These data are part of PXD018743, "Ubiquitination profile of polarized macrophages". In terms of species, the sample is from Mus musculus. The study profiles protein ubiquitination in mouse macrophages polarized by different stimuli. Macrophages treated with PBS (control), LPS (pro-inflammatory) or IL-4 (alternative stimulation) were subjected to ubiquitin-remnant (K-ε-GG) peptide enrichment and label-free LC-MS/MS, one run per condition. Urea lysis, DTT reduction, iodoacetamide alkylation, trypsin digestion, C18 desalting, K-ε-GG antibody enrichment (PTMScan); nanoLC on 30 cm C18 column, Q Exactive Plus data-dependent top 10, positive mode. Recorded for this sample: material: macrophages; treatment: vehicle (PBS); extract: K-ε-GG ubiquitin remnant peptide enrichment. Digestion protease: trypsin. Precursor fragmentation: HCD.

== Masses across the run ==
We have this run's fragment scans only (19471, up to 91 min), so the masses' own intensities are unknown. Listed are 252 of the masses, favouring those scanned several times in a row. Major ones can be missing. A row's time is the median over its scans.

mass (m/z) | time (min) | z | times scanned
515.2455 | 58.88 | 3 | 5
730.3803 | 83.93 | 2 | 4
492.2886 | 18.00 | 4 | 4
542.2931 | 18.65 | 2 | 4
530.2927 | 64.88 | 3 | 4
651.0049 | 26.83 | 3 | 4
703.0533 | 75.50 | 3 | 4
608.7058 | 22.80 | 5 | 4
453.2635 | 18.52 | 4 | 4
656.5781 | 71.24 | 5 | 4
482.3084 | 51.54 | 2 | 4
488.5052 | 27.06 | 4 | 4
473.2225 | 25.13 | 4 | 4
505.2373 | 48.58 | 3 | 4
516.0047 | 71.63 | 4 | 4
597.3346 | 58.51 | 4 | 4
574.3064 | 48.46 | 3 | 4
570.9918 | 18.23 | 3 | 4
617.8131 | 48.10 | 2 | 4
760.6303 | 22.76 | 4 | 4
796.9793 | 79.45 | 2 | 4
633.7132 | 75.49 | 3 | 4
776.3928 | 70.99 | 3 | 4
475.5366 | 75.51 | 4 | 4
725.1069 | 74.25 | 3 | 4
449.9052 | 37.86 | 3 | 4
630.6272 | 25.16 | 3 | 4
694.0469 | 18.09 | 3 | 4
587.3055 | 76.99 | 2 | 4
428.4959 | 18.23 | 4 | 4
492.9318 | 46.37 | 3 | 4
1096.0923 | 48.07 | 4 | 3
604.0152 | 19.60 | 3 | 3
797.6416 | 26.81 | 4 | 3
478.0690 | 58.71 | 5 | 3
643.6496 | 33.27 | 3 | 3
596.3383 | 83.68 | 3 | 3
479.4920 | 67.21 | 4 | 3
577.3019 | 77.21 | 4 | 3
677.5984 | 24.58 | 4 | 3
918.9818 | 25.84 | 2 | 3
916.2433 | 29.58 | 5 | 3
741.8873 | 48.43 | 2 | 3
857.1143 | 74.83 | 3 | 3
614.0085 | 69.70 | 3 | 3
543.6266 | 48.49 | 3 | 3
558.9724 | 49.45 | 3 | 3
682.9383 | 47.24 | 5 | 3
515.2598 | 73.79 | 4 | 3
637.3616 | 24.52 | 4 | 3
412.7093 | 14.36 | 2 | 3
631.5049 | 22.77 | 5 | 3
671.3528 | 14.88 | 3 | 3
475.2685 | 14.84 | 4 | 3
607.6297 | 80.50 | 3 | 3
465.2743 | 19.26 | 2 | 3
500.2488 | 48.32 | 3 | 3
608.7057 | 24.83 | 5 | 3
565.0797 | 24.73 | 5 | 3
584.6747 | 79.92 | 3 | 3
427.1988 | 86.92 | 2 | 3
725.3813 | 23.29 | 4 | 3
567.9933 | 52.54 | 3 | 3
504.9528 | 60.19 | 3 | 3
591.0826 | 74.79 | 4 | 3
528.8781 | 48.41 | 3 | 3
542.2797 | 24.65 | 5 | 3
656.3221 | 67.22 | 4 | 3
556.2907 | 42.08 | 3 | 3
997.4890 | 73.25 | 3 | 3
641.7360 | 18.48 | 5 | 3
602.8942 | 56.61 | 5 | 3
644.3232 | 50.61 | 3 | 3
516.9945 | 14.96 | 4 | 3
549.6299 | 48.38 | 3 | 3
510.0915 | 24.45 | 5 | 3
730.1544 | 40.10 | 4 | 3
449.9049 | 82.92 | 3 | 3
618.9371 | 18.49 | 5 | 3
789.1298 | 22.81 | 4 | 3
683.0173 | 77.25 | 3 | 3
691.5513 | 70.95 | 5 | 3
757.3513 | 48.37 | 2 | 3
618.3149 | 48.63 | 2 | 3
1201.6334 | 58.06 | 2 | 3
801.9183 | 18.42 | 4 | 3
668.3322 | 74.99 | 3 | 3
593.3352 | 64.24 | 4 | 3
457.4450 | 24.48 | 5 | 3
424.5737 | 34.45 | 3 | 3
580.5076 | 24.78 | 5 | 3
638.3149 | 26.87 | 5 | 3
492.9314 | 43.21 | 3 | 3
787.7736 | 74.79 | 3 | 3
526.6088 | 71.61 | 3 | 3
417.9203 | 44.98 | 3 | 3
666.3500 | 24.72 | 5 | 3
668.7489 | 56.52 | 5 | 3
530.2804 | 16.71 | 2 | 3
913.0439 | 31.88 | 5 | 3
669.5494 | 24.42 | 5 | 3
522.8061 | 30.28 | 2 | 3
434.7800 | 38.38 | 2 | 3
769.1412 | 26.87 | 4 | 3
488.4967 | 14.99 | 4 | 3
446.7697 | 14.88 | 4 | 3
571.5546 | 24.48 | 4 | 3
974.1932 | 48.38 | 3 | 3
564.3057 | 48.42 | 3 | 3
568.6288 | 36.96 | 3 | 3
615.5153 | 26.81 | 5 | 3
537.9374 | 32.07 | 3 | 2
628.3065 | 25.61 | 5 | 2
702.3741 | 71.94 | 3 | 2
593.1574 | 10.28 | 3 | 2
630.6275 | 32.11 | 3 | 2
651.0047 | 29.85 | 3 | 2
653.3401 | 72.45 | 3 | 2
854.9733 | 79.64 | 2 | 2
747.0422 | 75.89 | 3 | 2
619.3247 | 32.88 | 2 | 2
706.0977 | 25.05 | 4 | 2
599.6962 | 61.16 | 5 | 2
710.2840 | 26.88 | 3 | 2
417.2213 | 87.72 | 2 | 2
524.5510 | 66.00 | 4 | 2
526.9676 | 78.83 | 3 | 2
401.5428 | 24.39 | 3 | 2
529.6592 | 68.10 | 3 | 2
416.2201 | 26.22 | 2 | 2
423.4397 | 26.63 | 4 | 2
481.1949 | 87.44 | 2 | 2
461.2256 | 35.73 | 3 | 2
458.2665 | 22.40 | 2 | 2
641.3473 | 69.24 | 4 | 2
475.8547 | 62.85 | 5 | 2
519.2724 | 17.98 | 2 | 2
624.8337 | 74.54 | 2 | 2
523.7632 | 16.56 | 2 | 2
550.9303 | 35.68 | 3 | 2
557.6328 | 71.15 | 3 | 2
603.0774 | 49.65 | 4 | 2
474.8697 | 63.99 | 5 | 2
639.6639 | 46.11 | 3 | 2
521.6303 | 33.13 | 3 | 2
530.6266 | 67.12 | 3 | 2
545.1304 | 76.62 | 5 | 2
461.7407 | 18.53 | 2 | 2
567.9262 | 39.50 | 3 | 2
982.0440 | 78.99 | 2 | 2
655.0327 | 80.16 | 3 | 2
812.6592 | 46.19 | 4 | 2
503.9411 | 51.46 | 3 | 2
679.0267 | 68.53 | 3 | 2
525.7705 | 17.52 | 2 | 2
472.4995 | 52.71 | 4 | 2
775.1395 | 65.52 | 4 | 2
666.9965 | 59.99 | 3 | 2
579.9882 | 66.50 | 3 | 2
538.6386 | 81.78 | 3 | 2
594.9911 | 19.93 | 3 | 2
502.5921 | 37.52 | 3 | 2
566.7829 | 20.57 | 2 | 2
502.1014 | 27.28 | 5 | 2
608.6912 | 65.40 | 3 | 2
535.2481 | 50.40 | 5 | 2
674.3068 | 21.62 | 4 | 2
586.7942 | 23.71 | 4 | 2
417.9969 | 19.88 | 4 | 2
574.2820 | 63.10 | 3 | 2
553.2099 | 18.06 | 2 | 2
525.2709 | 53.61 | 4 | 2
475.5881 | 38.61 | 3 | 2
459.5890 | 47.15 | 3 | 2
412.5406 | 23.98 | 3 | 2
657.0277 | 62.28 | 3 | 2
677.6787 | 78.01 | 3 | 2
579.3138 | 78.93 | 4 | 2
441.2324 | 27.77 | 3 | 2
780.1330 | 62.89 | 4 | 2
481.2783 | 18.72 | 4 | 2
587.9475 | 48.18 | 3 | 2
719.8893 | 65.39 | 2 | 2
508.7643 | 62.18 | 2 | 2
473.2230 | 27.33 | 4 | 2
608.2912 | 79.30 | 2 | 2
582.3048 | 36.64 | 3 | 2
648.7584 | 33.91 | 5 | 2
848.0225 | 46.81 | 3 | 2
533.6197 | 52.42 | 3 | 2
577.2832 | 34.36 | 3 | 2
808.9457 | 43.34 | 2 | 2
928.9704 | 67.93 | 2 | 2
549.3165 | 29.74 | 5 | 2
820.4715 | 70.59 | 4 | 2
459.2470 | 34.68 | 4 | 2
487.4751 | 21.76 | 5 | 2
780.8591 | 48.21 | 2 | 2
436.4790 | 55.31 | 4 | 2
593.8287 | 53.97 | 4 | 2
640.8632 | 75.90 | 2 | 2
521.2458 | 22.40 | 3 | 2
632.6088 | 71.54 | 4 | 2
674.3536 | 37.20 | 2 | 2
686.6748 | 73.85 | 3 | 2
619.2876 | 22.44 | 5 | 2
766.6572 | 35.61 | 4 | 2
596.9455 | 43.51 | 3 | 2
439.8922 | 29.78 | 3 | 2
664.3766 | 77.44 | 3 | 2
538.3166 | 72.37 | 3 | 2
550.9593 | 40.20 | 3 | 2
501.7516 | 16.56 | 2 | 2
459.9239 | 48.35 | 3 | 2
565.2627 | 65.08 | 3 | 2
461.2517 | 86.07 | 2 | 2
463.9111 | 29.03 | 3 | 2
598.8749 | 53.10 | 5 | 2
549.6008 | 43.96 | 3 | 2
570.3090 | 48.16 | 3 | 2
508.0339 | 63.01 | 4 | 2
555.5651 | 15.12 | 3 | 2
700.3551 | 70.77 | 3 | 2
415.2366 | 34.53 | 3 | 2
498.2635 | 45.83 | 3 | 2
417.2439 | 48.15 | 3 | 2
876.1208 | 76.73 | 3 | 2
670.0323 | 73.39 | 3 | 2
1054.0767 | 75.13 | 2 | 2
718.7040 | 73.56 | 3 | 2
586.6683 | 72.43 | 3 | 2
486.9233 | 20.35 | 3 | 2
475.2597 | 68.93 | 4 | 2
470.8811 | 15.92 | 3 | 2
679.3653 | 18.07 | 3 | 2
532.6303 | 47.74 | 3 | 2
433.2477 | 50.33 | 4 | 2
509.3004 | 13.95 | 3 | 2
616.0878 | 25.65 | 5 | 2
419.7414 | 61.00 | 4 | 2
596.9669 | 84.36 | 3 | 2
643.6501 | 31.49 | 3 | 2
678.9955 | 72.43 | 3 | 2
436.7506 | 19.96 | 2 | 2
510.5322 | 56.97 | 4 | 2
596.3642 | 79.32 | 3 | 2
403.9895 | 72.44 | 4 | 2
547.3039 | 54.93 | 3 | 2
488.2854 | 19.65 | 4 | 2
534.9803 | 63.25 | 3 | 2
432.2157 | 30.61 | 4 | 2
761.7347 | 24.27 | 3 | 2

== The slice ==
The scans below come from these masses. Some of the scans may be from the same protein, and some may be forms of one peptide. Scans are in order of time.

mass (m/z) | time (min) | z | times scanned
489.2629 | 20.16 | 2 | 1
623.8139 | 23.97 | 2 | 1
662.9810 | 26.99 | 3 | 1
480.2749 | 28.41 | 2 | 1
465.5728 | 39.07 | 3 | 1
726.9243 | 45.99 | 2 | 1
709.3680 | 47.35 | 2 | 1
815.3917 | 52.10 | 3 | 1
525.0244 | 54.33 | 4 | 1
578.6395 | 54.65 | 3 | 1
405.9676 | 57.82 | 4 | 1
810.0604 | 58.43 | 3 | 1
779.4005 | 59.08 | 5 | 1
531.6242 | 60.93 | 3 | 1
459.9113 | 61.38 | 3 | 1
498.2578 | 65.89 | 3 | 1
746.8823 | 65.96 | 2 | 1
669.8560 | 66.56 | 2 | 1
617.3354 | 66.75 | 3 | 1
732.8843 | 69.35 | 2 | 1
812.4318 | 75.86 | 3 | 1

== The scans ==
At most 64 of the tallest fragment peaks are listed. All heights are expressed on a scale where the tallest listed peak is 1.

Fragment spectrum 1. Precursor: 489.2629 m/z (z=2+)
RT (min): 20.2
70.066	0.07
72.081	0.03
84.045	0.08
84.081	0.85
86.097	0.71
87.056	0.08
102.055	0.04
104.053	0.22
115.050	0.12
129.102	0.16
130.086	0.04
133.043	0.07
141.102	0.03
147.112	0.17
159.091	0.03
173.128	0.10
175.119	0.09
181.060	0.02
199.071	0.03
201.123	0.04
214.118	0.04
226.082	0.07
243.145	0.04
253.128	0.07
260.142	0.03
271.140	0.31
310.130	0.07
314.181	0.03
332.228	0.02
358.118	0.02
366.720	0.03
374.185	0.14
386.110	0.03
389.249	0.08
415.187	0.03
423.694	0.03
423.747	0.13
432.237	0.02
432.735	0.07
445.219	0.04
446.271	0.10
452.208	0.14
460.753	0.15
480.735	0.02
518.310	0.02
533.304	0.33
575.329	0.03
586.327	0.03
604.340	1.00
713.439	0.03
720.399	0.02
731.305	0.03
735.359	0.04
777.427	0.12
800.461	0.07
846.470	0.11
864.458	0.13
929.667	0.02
Marked peaks:
175.119: y1 +R
389.249: y3 +TL
446.271: y4 +G
533.304: y5 +S
604.340: y6 +A
846.470: y7 +K[GG]
423.747: y7++
374.185: b2 +MK[GG]
445.219: b3 +A
586.327: y6-H2O
314.181: internal K[GG]A
86.097: immonium L/I
104.053: immonium M
Matches:
* MK[GG]ASGTLR - 99%
Protein: Large ribosomal subunit protein eL20 (Rpl18a, P62717)

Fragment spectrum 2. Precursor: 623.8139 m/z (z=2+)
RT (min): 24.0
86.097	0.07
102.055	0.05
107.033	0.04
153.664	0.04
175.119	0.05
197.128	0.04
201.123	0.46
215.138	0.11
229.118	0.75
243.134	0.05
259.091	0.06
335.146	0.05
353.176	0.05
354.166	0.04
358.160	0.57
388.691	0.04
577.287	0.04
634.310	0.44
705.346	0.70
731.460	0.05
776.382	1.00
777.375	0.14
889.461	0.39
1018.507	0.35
Marked peaks:
175.119: y1 +R
335.146: y2 +C[Carbamidomethyl]
577.287: y3 +K[GG]
634.310: y4 +G
705.346: y5 +A
353.176: y5++
776.382: y6 +A
388.691: y6++
889.461: y7 +I
1018.507: y8 +E
229.118: b2 +VE
358.160: b3 +E
201.123: a2
215.138: internal EI-CO
243.134: internal EI
259.091: internal EE
86.097: immonium L/I
102.055: immonium E
Matches:
* VEEIAAGK[GG]C[Carbamidomethyl]R - 99%
Protein: Large ribosomal subunit protein eL20 (Rpl18a, P62717)

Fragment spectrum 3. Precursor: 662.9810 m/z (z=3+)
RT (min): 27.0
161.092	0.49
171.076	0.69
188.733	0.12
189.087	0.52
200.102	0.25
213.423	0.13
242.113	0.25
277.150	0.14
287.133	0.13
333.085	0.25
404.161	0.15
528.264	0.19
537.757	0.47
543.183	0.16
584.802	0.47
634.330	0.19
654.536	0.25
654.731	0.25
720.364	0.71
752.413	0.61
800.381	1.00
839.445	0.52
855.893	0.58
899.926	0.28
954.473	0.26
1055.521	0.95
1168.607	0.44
Marked peaks:
752.413: y5
839.445: y6 +S
954.473: y7 +D
1055.521: y8 +T
528.264: y8++
1168.607: y9 +I
584.802: y9++
720.364: y12++ +GDV
800.381: y13++ +C[Carbamidomethyl]
899.926: y15++ +AQ
189.087: b2 +TS
855.893: y14-NH3++
171.076: b2-H2O
242.113: b3-H2O
161.092: a2
200.102: internal AQ
287.133: internal SAQ
333.085: internal C[Carbamidomethyl]GD
Matches:
* TSAQC[Carbamidomethyl]GDVITDSPTHK[GG]R - 99%
Protein: HUWE1-associated protein modifying stress responses (Hapstr1, Q14AM7)

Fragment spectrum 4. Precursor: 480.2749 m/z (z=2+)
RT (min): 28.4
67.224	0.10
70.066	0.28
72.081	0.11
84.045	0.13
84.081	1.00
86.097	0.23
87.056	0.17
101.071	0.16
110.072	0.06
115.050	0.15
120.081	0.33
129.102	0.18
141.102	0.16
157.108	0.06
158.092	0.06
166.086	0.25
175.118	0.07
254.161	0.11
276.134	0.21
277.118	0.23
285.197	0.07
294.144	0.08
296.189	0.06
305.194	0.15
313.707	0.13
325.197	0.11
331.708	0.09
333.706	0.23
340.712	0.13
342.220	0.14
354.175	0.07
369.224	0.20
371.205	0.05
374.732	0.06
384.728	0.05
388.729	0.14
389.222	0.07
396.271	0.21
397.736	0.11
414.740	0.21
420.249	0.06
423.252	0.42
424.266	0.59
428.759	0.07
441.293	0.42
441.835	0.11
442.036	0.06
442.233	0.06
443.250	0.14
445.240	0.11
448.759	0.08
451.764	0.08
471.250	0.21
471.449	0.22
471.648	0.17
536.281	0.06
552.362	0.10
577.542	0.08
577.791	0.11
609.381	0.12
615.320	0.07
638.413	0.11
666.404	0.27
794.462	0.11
Marked peaks:
166.086: y1 +F
294.144: y2 +Q
536.281: y3 +K[GG]
254.161: b2 +RP
325.197: b3 +A
424.266: b4 +V
666.404: b5 +K[GG]
333.706: b5++
794.462: b6 +Q
397.736: b6++
276.134: y2-H2O
277.118: y2-NH3
388.729: b6-H2O++
389.222: b6-NH3++
396.271: a4
638.413: a5
70.066: immonium P
72.081: immonium V
84.045: immonium Q-NH3
101.071: immonium Q
120.081: immonium F
Matches:
* RPAVK[GG]QF - 98%
Protein: Large ribosomal subunit protein eL20 (Rpl18a, P62717)

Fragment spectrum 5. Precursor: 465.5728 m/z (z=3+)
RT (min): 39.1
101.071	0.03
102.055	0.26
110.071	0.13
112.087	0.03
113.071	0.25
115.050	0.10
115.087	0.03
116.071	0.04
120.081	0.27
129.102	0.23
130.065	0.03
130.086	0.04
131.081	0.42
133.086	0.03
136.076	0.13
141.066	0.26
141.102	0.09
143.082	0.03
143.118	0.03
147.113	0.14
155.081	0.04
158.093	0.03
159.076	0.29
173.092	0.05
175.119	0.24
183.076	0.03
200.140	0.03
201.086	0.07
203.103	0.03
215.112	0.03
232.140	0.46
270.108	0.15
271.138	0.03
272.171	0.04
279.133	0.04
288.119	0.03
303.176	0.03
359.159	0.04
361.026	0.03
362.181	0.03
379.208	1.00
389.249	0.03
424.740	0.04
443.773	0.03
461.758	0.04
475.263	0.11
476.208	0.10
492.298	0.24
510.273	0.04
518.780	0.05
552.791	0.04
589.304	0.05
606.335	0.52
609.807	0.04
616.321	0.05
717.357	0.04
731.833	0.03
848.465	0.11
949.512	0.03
Marked peaks:
175.119: y1 +R
232.140: y2 +G
379.208: y3 +F
492.298: y4 +I
606.335: y5 +N
848.465: y6 +K[GG]
424.740: y6++
949.512: y7 +T
475.263: y7++
518.780: y8++ +S
159.076: b2 +GT
288.119: b3 +E
359.159: b4 +A
158.093: y1-NH3
215.112: y2-NH3
362.181: y3-NH3
589.304: y5-NH3
510.273: y8-NH3++
609.807: y10-H2O++
141.066: b2-H2O
270.108: b3-H2O
131.081: a2
173.092: internal EA-CO
183.076: internal EA-H2O
201.086: internal EA
102.055: immonium E
112.087: immonium R-NH3
120.081: immonium F
Matches:
* GTEASTK[GG]NIFGR - 99%
Protein: CDK5 regulatory subunit-associated protein 3 (Cdk5rap3, Q99LM2)

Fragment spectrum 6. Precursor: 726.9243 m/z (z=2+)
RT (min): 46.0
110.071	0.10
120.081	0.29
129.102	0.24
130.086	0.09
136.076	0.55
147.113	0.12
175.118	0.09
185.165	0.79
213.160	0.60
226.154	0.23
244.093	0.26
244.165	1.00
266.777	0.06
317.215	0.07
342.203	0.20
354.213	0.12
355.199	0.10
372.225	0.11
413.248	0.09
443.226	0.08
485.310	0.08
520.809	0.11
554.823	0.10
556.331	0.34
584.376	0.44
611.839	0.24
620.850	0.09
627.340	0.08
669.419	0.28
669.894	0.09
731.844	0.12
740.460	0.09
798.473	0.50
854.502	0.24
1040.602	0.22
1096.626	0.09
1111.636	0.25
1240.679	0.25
Marked peaks:
147.113: y1 +K
244.165: y2 +P
372.225: y3 +Q
485.310: y4 +L
798.473: y7 +ELA
1040.602: y8 +K[GG]
520.809: y8++
1111.636: y9 +A
556.331: y9++
1240.679: y10 +E
620.850: y10++
213.160: b2 +VL
342.203: b3 +E
129.102: y1-H2O
130.086: y1-NH3
226.154: y2-H2O
354.213: y3-H2O
355.199: y3-NH3
611.839: y10-H2O++
185.165: a2
443.226: internal EAK[GG]
Matches:
* VLEAK[GG]ELALQPK - 99%
Protein: Glycine--tRNA ligase (Gars1, Q9CZD3)

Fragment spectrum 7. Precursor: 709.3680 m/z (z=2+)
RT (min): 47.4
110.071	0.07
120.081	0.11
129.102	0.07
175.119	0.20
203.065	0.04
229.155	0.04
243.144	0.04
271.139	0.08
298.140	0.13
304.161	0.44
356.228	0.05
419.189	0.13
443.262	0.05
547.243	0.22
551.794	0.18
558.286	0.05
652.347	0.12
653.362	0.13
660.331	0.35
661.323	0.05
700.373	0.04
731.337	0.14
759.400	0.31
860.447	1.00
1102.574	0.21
Marked peaks:
175.119: y1 +R
304.161: y2 +E
419.189: y3 +D
547.243: y4 +Q
660.331: y5 +L
759.400: y6 +V
860.447: y7 +T
1102.574: y8 +K[GG]
551.794: y8++
203.065: b2 +DS
558.286: b4 +LK[GG]
298.140: b3-H2O
356.228: internal LK[GG]
443.262: internal SLK[GG]
Matches:
* DSLK[GG]TVLQDER - 99%
Protein: Nucleoporin NUP188 (Nup188, Q6ZQH8)

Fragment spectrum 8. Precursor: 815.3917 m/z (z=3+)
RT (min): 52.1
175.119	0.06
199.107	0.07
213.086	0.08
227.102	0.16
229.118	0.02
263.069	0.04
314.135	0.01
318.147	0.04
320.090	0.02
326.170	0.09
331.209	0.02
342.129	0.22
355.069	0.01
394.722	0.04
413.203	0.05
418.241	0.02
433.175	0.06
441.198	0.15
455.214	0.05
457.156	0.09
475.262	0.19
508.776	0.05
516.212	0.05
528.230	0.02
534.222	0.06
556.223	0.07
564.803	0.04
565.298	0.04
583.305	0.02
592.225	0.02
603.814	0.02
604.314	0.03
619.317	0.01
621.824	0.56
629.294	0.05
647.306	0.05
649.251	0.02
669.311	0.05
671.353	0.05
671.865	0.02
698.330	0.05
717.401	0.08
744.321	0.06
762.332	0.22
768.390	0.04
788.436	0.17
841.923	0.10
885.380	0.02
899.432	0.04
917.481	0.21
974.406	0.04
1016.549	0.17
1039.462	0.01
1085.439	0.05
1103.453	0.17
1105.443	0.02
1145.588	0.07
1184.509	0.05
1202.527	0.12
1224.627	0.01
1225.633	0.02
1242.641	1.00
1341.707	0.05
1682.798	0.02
Marked peaks:
175.119: y1 +R
331.209: y3 +GV
418.241: y4 +S
475.262: y5 +G
717.401: y6 +K[GG]
788.436: y7 +A
394.722: y7++
917.481: y8 +E
1016.549: y9 +V
508.776: y9++
1145.588: y10 +E
1242.641: y11 +P
621.824: y11++
1341.707: y12 +V
671.353: y12++
841.923: y15++ +PDE
899.432: y16++ +D
318.147: b3 +LGM[Oxidation]
433.175: b4 +D
534.222: b5 +T
647.306: b6 +L
762.332: b7 +D
974.406: b9 +PD
1103.453: b10 +E
1202.527: b11 +V
1224.627: y11-H2O
516.212: b5-H2O
583.305: b6-CH4SO
629.294: b6-H2O
698.330: b7-CH4SO
744.321: b7-H2O
1039.462: b10-CH4SO
1085.439: b10-H2O
1184.509: b11-H2O
199.107: internal PE-CO
213.086: internal DP
227.102: internal PE
229.118: internal LD
263.069: internal M[Oxidation]D
320.090: internal GM[Oxidation]D
326.170: internal LDP
342.129: internal PDE
441.198: internal LDPD
455.214: internal EVPE
457.156: internal DPDE
768.390: internal PEVEAK[GG]
1225.633: y11-H2O iso1
Matches:
* LGM[Oxidation]DTLDPDEVPEVEAK[GG]GSGVR - 99%
Protein: X-box-binding protein 1 (Xbp1, O35426)

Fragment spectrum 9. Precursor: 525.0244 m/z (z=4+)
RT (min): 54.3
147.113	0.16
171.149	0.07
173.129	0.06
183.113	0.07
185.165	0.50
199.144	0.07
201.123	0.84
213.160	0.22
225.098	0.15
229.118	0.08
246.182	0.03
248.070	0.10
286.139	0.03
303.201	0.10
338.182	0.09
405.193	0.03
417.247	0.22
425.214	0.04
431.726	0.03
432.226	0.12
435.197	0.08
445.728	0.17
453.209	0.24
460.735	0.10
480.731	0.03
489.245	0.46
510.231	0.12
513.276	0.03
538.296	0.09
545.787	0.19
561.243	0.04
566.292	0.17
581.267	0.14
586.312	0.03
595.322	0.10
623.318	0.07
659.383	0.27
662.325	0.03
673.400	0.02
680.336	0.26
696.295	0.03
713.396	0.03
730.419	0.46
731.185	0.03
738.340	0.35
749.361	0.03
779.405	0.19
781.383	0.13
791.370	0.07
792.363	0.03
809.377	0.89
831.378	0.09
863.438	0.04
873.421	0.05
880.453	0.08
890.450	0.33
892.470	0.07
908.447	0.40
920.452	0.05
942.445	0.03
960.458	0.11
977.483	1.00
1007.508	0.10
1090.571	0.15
Marked peaks:
147.113: y1 +K
246.182: y2 +V
303.201: y3 +G
417.247: y4 +N
659.383: y5 +K[GG]
730.419: y6 +A
890.450: y7 +C[Carbamidomethyl]
445.728: y7++
977.483: y8 +S
489.245: y8++
1090.571: y9 +I
545.787: y9++
595.322: y10++ +V
229.118: b2 +DL
453.209: b4 +SH
566.292: b5 +I
623.318: b6 +G
738.340: b7 +D
809.377: b8 +A
405.193: b8++
908.447: b9 +V
1007.508: b10 +V
713.396: y6-NH3
873.421: y7-NH3
960.458: y8-NH3
480.731: y8-NH3++
586.312: y10-H2O++
435.197: b4-H2O
791.370: b8-H2O
201.123: a2
425.214: a4
538.296: a5
781.383: a8
880.453: a9
171.149: internal VV-CO
185.165: internal VI-CO
199.144: internal VV
213.160: internal VI
225.098: internal SH
248.070: internal SC[Carbamidomethyl]
286.139: internal IGD
338.182: internal LSH
513.276: internal K[GG]NGV
561.243: internal SC[Carbamidomethyl]AK[GG]
Matches:
* DLSHIGDAVVISC[Carbamidomethyl]AK[GG]NGVK - 99%
Protein: Proliferating cell nuclear antigen (Pcna, P17918)

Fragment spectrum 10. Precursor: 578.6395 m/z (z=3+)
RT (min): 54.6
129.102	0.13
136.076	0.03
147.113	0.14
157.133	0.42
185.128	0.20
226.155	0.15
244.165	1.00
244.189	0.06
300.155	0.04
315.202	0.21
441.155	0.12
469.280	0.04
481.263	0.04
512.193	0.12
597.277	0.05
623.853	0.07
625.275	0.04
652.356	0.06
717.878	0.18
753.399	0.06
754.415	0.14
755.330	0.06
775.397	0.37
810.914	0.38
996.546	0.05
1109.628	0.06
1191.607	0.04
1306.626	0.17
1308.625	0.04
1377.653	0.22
Marked peaks:
147.113: y1 +K
244.165: y2 +P
315.202: y3 +A
754.415: y6 +YYL
996.546: y7 +K[GG]
1109.628: y8 +L
623.853: y9++ +H
652.356: y10++ +G
717.878: y11++ +M
775.397: y12++ +D
810.914: y13++ +A
185.128: b2 +IA
300.155: b3 +D
625.275: b6 +MGH
1306.626: b10
129.102: y1-H2O
226.155: y2-H2O
157.133: a2
597.277: a6
441.155: internal DMGH
136.076: immonium Y
Matches:
* IADMGHLK[GG]YYLAPK - 99%
Protein: Proliferating cell nuclear antigen (Pcna, P17918)

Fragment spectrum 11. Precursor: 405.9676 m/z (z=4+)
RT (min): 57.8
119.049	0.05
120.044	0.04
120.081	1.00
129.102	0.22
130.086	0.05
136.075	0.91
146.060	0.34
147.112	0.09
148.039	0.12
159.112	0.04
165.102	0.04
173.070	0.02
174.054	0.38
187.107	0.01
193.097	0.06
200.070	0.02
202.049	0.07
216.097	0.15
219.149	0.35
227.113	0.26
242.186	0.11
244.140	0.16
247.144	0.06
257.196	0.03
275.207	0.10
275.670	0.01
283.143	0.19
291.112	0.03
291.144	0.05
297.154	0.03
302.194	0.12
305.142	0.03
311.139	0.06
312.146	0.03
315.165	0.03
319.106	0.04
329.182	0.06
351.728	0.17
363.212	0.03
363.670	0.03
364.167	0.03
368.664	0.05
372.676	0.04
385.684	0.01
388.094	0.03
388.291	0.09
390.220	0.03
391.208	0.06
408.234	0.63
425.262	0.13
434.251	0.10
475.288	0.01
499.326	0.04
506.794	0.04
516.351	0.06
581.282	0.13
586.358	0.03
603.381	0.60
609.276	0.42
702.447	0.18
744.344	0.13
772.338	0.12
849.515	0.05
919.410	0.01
Marked peaks:
147.112: y1 +K
275.207: y2 +K
388.291: y3 +L
516.351: y4 +Q
603.381: y5 +S
302.194: y5++
702.447: y6 +V
351.728: y6++
849.515: y7 +F
425.262: y7++
506.794: y8++ +Y
244.140: b2 +SR
391.208: b3 +F
609.276: b4 +W[Dioxidation]
305.142: b4++
772.338: b5 +Y
919.410: b6 +F
129.102: y1-H2O
130.086: y1-NH3
257.196: y2-H2O
499.326: y4-NH3
586.358: y5-NH3
227.113: b2-NH3
363.212: a3
581.282: a4
744.344: a5
159.112: internal VS-CO
187.107: internal VS
216.097: internal SQ
219.149: internal FV-CO
242.186: internal LK
247.144: internal FV
283.143: internal YF-CO
297.154: internal VSQ-H2O
311.139: internal YF
315.165: internal VSQ
329.182: internal SQL
120.081: immonium F
136.075: immonium Y
Matches:
* SRFW[Dioxidation]YFVSQLKK - 90%
Protein: Large ribosomal subunit protein eL20 (Rpl18a, P62717)

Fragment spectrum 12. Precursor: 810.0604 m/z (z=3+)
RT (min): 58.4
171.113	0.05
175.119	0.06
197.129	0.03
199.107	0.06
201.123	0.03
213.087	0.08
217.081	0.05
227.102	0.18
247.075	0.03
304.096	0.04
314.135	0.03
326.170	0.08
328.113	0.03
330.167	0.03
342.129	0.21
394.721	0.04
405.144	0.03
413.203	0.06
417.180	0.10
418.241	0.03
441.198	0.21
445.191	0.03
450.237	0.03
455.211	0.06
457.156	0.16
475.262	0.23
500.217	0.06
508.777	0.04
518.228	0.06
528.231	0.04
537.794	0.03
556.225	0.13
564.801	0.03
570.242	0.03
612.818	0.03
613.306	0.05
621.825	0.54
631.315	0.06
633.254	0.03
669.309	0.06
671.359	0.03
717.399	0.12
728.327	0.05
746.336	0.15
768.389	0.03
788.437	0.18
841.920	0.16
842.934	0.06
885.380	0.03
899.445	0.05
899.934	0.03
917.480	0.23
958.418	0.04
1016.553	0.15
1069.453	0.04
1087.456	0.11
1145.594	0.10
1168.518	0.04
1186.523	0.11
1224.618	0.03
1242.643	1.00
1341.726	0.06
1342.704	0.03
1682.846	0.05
Against scan 8, this peptide measures about 15.99 Da lighter. Shared peaks include that scan's y8, y9, y9++, y10, y11, y11++, y12++ and y15++. Moved by the same mass: scan 8's b4 to 417.180, b5 to 518.228, b6 to 631.315, b7 to 746.336, b9 to 958.418.
Marked peaks:
175.119: y1 +R
418.241: y4 +SGV
475.262: y5 +G
717.399: y6 +K[GG]
788.437: y7 +A
394.721: y7++
917.480: y8 +E
1016.553: y9 +V
508.777: y9++
1145.594: y10 +E
1242.643: y11 +P
621.825: y11++
671.359: y12++ +V
1682.846: y15 +PDE
841.920: y15++
171.113: b2 +LG
417.180: b4 +MD
518.228: b5 +T
631.315: b6 +L
746.336: b7 +D
958.418: b9 +PD
1087.456: b10 +E
1186.523: b11 +V
450.237: y8-H2O++
612.818: y11-H2O++
500.217: b5-H2O
613.306: b6-H2O
728.327: b7-H2O
1069.453: b10-H2O
1168.518: b11-H2O
197.129: internal VP
199.107: internal PE-CO
213.087: internal DP
217.081: internal DT
227.102: internal PE
247.075: internal MD
304.096: internal GMD
326.170: internal LDP
328.113: internal DPD
330.167: internal DTL
342.129: internal PDE
405.144: internal GMDT
441.198: internal LDPD
445.191: internal DTLD
455.211: internal EVPE
457.156: internal DPDE
768.389: internal PEVEAK[GG]
Matches:
* LGMDTLDPDEVPEVEAK[GG]GSGVR - 99%
Protein: X-box-binding protein 1 (Xbp1, O35426)

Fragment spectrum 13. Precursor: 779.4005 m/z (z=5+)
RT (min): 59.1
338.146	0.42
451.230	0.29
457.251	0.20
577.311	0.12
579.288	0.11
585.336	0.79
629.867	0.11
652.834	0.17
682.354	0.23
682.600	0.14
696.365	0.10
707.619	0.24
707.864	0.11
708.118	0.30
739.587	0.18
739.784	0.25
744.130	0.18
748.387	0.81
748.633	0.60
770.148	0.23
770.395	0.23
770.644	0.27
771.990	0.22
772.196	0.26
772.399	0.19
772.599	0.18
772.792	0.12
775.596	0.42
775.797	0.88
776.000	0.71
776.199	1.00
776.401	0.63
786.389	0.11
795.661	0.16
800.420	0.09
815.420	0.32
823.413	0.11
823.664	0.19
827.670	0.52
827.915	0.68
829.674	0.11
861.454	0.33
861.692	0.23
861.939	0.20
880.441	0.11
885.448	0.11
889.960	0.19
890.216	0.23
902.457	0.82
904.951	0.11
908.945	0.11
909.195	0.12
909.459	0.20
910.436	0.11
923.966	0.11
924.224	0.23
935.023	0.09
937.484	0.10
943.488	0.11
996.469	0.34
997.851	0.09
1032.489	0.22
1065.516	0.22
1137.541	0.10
Marked peaks: nothing assigned
Matches: unassigned

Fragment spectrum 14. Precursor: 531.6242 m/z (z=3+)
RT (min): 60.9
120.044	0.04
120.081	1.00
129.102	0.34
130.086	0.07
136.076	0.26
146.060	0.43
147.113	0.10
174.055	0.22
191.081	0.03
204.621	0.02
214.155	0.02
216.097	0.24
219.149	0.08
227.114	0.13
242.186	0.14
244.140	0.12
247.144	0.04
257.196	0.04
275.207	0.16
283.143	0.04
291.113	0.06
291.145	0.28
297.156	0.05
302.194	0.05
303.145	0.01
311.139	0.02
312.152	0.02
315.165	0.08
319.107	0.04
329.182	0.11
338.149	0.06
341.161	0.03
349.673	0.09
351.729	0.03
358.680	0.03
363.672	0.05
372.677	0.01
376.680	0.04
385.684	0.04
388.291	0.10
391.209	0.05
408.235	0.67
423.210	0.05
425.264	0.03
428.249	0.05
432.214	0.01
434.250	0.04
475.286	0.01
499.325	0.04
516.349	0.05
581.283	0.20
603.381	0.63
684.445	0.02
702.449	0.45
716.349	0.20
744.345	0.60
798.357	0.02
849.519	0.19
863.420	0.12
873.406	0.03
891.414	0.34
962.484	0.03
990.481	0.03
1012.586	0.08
Relative to scan 11, this peptide measures about 27.99 Da lighter. Recurring here: that scan's y3, y4, y5, y5++, y6, y6++, y7 and y7++. Shifted by that mass, divided by the ion's charge: that scan's b4 to 581.283, b4++ to 291.145, b5 to 744.345, b6 to 891.414.
Marked peaks:
147.113: y1 +K
275.207: y2 +K
388.291: y3 +L
516.349: y4 +Q
603.381: y5 +S
302.194: y5++
702.449: y6 +V
351.729: y6++
849.519: y7 +F
425.264: y7++
1012.586: y8 +Y
244.140: b2 +SR
391.209: b3 +F
581.283: b4 +W[Trp->Kynurenin]
291.145: b4++
744.345: b5 +Y
372.677: b5++
891.414: b6 +F
990.481: b7 +V
129.102: y1-H2O
130.086: y1-NH3
257.196: y2-H2O
499.325: y4-NH3
684.445: y6-H2O
227.114: b2-NH3
363.672: b5-H2O++
873.406: b6-H2O
716.349: a5
863.420: a6
962.484: a7
216.097: internal SQ
219.149: internal FV-CO
242.186: internal LK
247.144: internal FV
283.143: internal YF-CO
297.156: internal VSQ-H2O
311.139: internal YF
315.165: internal VSQ
329.182: internal SQL
338.149: internal FW[Trp->Kynurenin]
428.249: internal VSQL
120.081: immonium F
136.076: immonium Y
Matches:
* SRFW[Trp->Kynurenin]YFVSQLKK - 90%
Protein: Large ribosomal subunit protein eL20 (Rpl18a, P62717)

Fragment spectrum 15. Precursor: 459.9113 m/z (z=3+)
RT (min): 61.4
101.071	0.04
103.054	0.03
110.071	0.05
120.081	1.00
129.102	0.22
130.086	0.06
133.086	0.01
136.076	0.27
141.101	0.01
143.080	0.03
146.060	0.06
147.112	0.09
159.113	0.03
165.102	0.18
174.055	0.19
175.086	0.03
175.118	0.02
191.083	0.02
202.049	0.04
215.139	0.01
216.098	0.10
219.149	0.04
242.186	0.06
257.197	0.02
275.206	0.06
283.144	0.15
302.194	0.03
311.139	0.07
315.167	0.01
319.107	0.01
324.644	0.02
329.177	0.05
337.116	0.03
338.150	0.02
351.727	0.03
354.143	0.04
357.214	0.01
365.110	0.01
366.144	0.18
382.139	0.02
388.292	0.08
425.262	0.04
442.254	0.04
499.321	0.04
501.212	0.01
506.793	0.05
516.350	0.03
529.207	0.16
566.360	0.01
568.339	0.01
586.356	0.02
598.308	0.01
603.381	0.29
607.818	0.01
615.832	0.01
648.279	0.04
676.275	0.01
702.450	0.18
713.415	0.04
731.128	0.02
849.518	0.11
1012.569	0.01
Relative to scan 11, this peptide measures about 243.13 Da lighter. Shared peaks include that scan's y4, y5, y5++, y6, y6++, y7, y7++ and y8++. Shifted by that mass: scan 11's b4 to 366.144 (b2 here), b5 to 529.207 (b3 here), b6 to 676.275 (b4 here).
Marked peaks:
147.112: y1 +K
275.206: y2 +K
388.292: y3 +L
516.350: y4 +Q
603.381: y5 +S
302.194: y5++
702.450: y6 +V
351.727: y6++
849.518: y7 +F
425.262: y7++
506.793: y8++ +Y
615.832: y9++ +W[Dioxidation]
366.144: b2 +FW[Dioxidation]
529.207: b3 +Y
676.275: b4 +F
129.102: y1-H2O
130.086: y1-NH3
257.197: y2-H2O
499.321: y4-NH3
586.356: y5-NH3
338.150: a2
501.212: a3
648.279: a4
216.098: internal SQ
242.186: internal LK
283.144: internal YF-CO
311.139: internal YF
315.167: internal VSQ
354.143: internal W[Dioxidation]Y-CO
382.139: internal W[Dioxidation]Y
101.071: immonium Q
120.081: immonium F
136.076: immonium Y
Matches:
* FW[Dioxidation]YFVSQLKK - 90%
Protein: Large ribosomal subunit protein eL20 (Rpl18a, P62717)

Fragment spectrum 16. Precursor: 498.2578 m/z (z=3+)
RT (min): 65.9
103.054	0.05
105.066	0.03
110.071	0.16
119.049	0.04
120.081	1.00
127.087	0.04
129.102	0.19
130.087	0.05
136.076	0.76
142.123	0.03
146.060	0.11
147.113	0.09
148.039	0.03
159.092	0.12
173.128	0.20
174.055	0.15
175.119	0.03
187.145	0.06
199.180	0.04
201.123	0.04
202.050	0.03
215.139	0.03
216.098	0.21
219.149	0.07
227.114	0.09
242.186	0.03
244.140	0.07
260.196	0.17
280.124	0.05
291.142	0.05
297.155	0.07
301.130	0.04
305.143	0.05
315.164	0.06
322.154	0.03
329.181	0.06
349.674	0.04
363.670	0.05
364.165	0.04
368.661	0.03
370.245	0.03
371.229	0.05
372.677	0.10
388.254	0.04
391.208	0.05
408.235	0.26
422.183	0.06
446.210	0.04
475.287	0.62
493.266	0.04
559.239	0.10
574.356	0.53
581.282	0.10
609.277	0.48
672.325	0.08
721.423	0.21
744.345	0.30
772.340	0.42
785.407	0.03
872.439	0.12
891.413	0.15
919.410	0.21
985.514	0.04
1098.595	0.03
Relative to scan 11, this peptide measures about 128.09 Da lighter. Recurring here: scan 11's b2, b3, b4, b4++, b5, b6 and y1. Shifted by that mass: that scan's y3 to 260.196 (y2 here), y4 to 388.254 (y3 here), y5 to 475.287 (y4 here), y6 to 574.356 (y5 here), y7 to 721.423 (y6 here).
Marked peaks:
147.113: y1 +K
260.196: y2 +L
388.254: y3 +Q
475.287: y4 +S
574.356: y5 +V
721.423: y6 +F
244.140: b2 +SR
391.208: b3 +F
609.277: b4 +W[Dioxidation]
305.143: b4++
772.340: b5 +Y
919.410: b6 +F
129.102: y1-H2O
130.087: y1-NH3
242.186: y2-H2O
370.245: y3-H2O
371.229: y3-NH3
227.114: b2-NH3
581.282: a4
744.345: a5
891.413: a6
216.098: internal SQ
297.155: internal VSQ-H2O
315.164: internal VSQ
329.181: internal SQL
120.081: immonium F
136.076: immonium Y
159.092: immonium W
Matches:
* SRFW[Dioxidation]YFVSQLK - 90%
Protein: Large ribosomal subunit protein eL20 (Rpl18a, P62717)

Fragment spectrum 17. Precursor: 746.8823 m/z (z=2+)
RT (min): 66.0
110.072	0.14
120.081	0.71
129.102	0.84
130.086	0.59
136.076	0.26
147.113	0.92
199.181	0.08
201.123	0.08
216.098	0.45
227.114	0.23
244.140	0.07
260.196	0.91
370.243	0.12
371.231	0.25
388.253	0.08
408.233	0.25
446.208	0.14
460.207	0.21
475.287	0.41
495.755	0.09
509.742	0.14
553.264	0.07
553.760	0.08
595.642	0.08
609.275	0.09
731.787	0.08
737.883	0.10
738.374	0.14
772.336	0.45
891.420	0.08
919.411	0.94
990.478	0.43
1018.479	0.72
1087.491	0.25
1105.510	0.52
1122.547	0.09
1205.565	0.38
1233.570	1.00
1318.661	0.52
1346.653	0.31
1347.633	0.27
The same neutral mass as scan 16, in a different charge state and at about the same time. Shared peaks include that scan's b2, b4, b5, b6, y1, y2, y3 and y4.
Marked peaks:
147.113: y1 +K
260.196: y2 +L
388.253: y3 +Q
475.287: y4 +S
244.140: b2 +SR
609.275: b4 +FW[Dioxidation]
772.336: b5 +Y
919.411: b6 +F
460.207: b6++
1018.479: b7 +V
509.742: b7++
1105.510: b8 +S
553.264: b8++
1233.570: b9 +Q
1346.653: b10 +L
129.102: y1-H2O
130.086: y1-NH3
370.243: y3-H2O
371.231: y3-NH3
227.114: b2-NH3
1087.491: b8-H2O
891.420: a6
990.478: a7
1205.565: a9
1318.661: a10
737.883: precursor-H2O++
738.374: precursor-NH3++
216.098: internal SQ
120.081: immonium F
136.076: immonium Y
553.760: b8++ iso1
Matches:
* SRFW[Dioxidation]YFVSQLK - 85%
Protein: Large ribosomal subunit protein eL20 (Rpl18a, P62717)

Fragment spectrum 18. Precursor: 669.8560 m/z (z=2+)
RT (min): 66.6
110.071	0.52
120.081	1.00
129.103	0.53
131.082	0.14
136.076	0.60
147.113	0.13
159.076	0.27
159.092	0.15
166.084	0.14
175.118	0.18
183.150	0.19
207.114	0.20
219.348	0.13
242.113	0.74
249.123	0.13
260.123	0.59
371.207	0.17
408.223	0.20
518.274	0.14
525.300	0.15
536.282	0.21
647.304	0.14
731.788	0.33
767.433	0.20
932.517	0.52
Marked peaks: nothing assigned
Matches: unassigned

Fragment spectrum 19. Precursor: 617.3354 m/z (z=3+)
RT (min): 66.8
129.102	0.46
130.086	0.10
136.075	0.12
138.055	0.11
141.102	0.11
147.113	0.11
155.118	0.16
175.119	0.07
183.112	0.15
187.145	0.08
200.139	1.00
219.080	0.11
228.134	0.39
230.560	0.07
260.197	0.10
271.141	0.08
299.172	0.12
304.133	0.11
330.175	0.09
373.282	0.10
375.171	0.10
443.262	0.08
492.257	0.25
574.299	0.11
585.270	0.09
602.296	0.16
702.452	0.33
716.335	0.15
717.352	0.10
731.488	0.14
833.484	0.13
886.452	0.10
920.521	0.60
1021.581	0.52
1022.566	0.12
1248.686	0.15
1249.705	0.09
Marked peaks:
147.113: y1 +K
260.197: y2 +L
373.282: y3 +I
187.145: y3++
702.452: y5 +SK[GG]
833.484: y6 +M
920.521: y7 +S
1021.581: y8 +T
1248.686: y10 +NL
228.134: b2 +NL
299.172: b3 +A
602.296: b6 +M[Oxidation]GV
716.335: b7 +N
129.102: y1-H2O
130.086: y1-NH3
585.270: b6-NH3
200.139: a2
574.299: a6
219.080: internal AM[Oxidation]
271.141: internal GVN
304.133: internal M[Oxidation]GV
330.175: internal SK[GG]
375.171: internal AM[Oxidation]GV
443.262: internal SK[GG]I
Matches:
* NLAM[Oxidation]GVNLTSMSK[GG]ILK - 99%
Protein: Proliferating cell nuclear antigen (Pcna, P17918)

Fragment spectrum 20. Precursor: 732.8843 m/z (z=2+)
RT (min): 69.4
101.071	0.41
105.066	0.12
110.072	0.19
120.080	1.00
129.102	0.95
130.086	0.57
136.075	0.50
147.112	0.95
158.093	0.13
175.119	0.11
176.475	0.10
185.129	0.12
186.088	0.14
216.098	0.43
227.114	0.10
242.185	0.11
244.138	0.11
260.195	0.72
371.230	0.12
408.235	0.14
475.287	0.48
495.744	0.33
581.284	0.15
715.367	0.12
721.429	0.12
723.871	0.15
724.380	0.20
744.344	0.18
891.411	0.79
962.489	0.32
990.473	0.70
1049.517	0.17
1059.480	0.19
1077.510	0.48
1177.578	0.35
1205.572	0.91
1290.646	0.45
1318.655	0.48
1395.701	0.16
Against scan 14, the neutral mass is about 128.10 Da lighter. Recurring here: that scan's b2, b4, b5, b6, b7 and y1. Moved by the same mass: that scan's y3 to 260.195 (y2 here), y5 to 475.287 (y4 here), y7 to 721.429 (y6 here).
Marked peaks:
147.112: y1 +K
260.195: y2 +L
475.287: y4 +SQ
721.429: y6 +FV
244.138: b2 +SR
581.284: b4 +FW[Trp->Kynurenin]
744.344: b5 +Y
891.411: b6 +F
990.473: b7 +V
495.744: b7++
1077.510: b8 +S
1205.572: b9 +Q
1318.655: b10 +L
129.102: y1-H2O
130.086: y1-NH3
242.185: y2-H2O
371.230: y3-NH3
227.114: b2-NH3
962.489: a7
1049.517: a8
1177.578: a9
723.871: precursor-H2O++
216.098: internal SQ
101.071: immonium Q
120.080: immonium F
136.075: immonium Y
Matches:
* SRFW[Trp->Kynurenin]YFVSQLK - 85%
Protein: Large ribosomal subunit protein eL20 (Rpl18a, P62717)

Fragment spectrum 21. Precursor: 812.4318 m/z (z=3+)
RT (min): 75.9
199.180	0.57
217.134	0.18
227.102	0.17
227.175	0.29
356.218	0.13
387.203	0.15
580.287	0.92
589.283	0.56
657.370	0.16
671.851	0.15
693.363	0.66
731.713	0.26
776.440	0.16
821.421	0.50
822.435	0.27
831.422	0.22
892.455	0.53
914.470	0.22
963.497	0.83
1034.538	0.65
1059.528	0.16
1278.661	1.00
Marked peaks:
580.287: y5
693.363: y6 +I
821.421: y7 +Q
892.455: y8 +A
963.497: y9 +A
1034.538: y10 +A
1278.661: y12 +PF
227.175: b2 +LL
356.218: b3 +E
199.180: a2
387.203: internal PFAA
Matches:
* LLEFNQGK[GG]LPFAAAQIGNSFR - 90%
Protein: Glycine--tRNA ligase (Gars1, Q9CZD3)

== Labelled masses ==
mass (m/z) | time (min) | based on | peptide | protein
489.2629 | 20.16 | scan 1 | MK[GG]ASGTLR | Rpl18a
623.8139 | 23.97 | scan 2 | VEEIAAGK[GG]C[Carbamidomethyl]R | Rpl18a
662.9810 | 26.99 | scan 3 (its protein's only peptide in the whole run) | TSAQC[Carbamidomethyl]GDVITDSPTHK[GG]R | Hapstr1 (rests on one peptide)
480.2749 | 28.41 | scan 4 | RPAVK[GG]QF | Rpl18a
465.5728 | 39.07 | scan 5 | GTEASTK[GG]NIFGR | Cdk5rap3
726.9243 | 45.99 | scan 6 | VLEAK[GG]ELALQPK | Gars1
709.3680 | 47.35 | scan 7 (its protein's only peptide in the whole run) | DSLK[GG]TVLQDER | Nup188 (rests on one peptide)
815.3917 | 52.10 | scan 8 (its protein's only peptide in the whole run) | LGM[Oxidation]DTLDPDEVPEVEAK[GG]GSGVR | Xbp1 (rests on one peptide)
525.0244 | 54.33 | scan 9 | DLSHIGDAVVISC[Carbamidomethyl]AK[GG]NGVK | Pcna
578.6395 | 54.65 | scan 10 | IADMGHLK[GG]YYLAPK | Pcna
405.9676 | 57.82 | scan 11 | SRFW[Dioxidation]YFVSQLKK | Rpl18a
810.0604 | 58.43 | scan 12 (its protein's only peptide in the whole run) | LGMDTLDPDEVPEVEAK[GG]GSGVR | Xbp1 (rests on one peptide)
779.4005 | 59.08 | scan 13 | no label | -
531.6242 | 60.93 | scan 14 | SRFW[Trp->Kynurenin]YFVSQLKK | Rpl18a
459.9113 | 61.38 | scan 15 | FW[Dioxidation]YFVSQLKK | Rpl18a
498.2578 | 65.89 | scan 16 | SRFW[Dioxidation]YFVSQLK | Rpl18a
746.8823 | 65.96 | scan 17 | SRFW[Dioxidation]YFVSQLK | Rpl18a
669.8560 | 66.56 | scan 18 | no label | -
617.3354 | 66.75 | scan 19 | NLAM[Oxidation]GVNLTSMSK[GG]ILK | Pcna
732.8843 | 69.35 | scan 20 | SRFW[Trp->Kynurenin]YFVSQLK | Rpl18a
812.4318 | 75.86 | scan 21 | LLEFNQGK[GG]LPFAAAQIGNSFR | Gars1

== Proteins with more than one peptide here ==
- Scans 1, 2, 4, 11, 14, 15, 16, 17 and 20: 6 peptides of Large ribosomal subunit protein eL20 (Rpl18a, P62717). These scans cover residues 1-8, 42-53 and 129-145 of its 176 residues.
- Scans 6 and 21: 2 peptides of Glycine--tRNA ligase (Gars1, Q9CZD3). These scans cover residues 94-105 and 301-321 of its 729 residues.
- Scans 9, 10 and 19: 3 peptides of Proliferating cell nuclear antigen (Pcna, P17918). These scans cover residues 65-80, 150-168 and 241-254 of its 261 residues.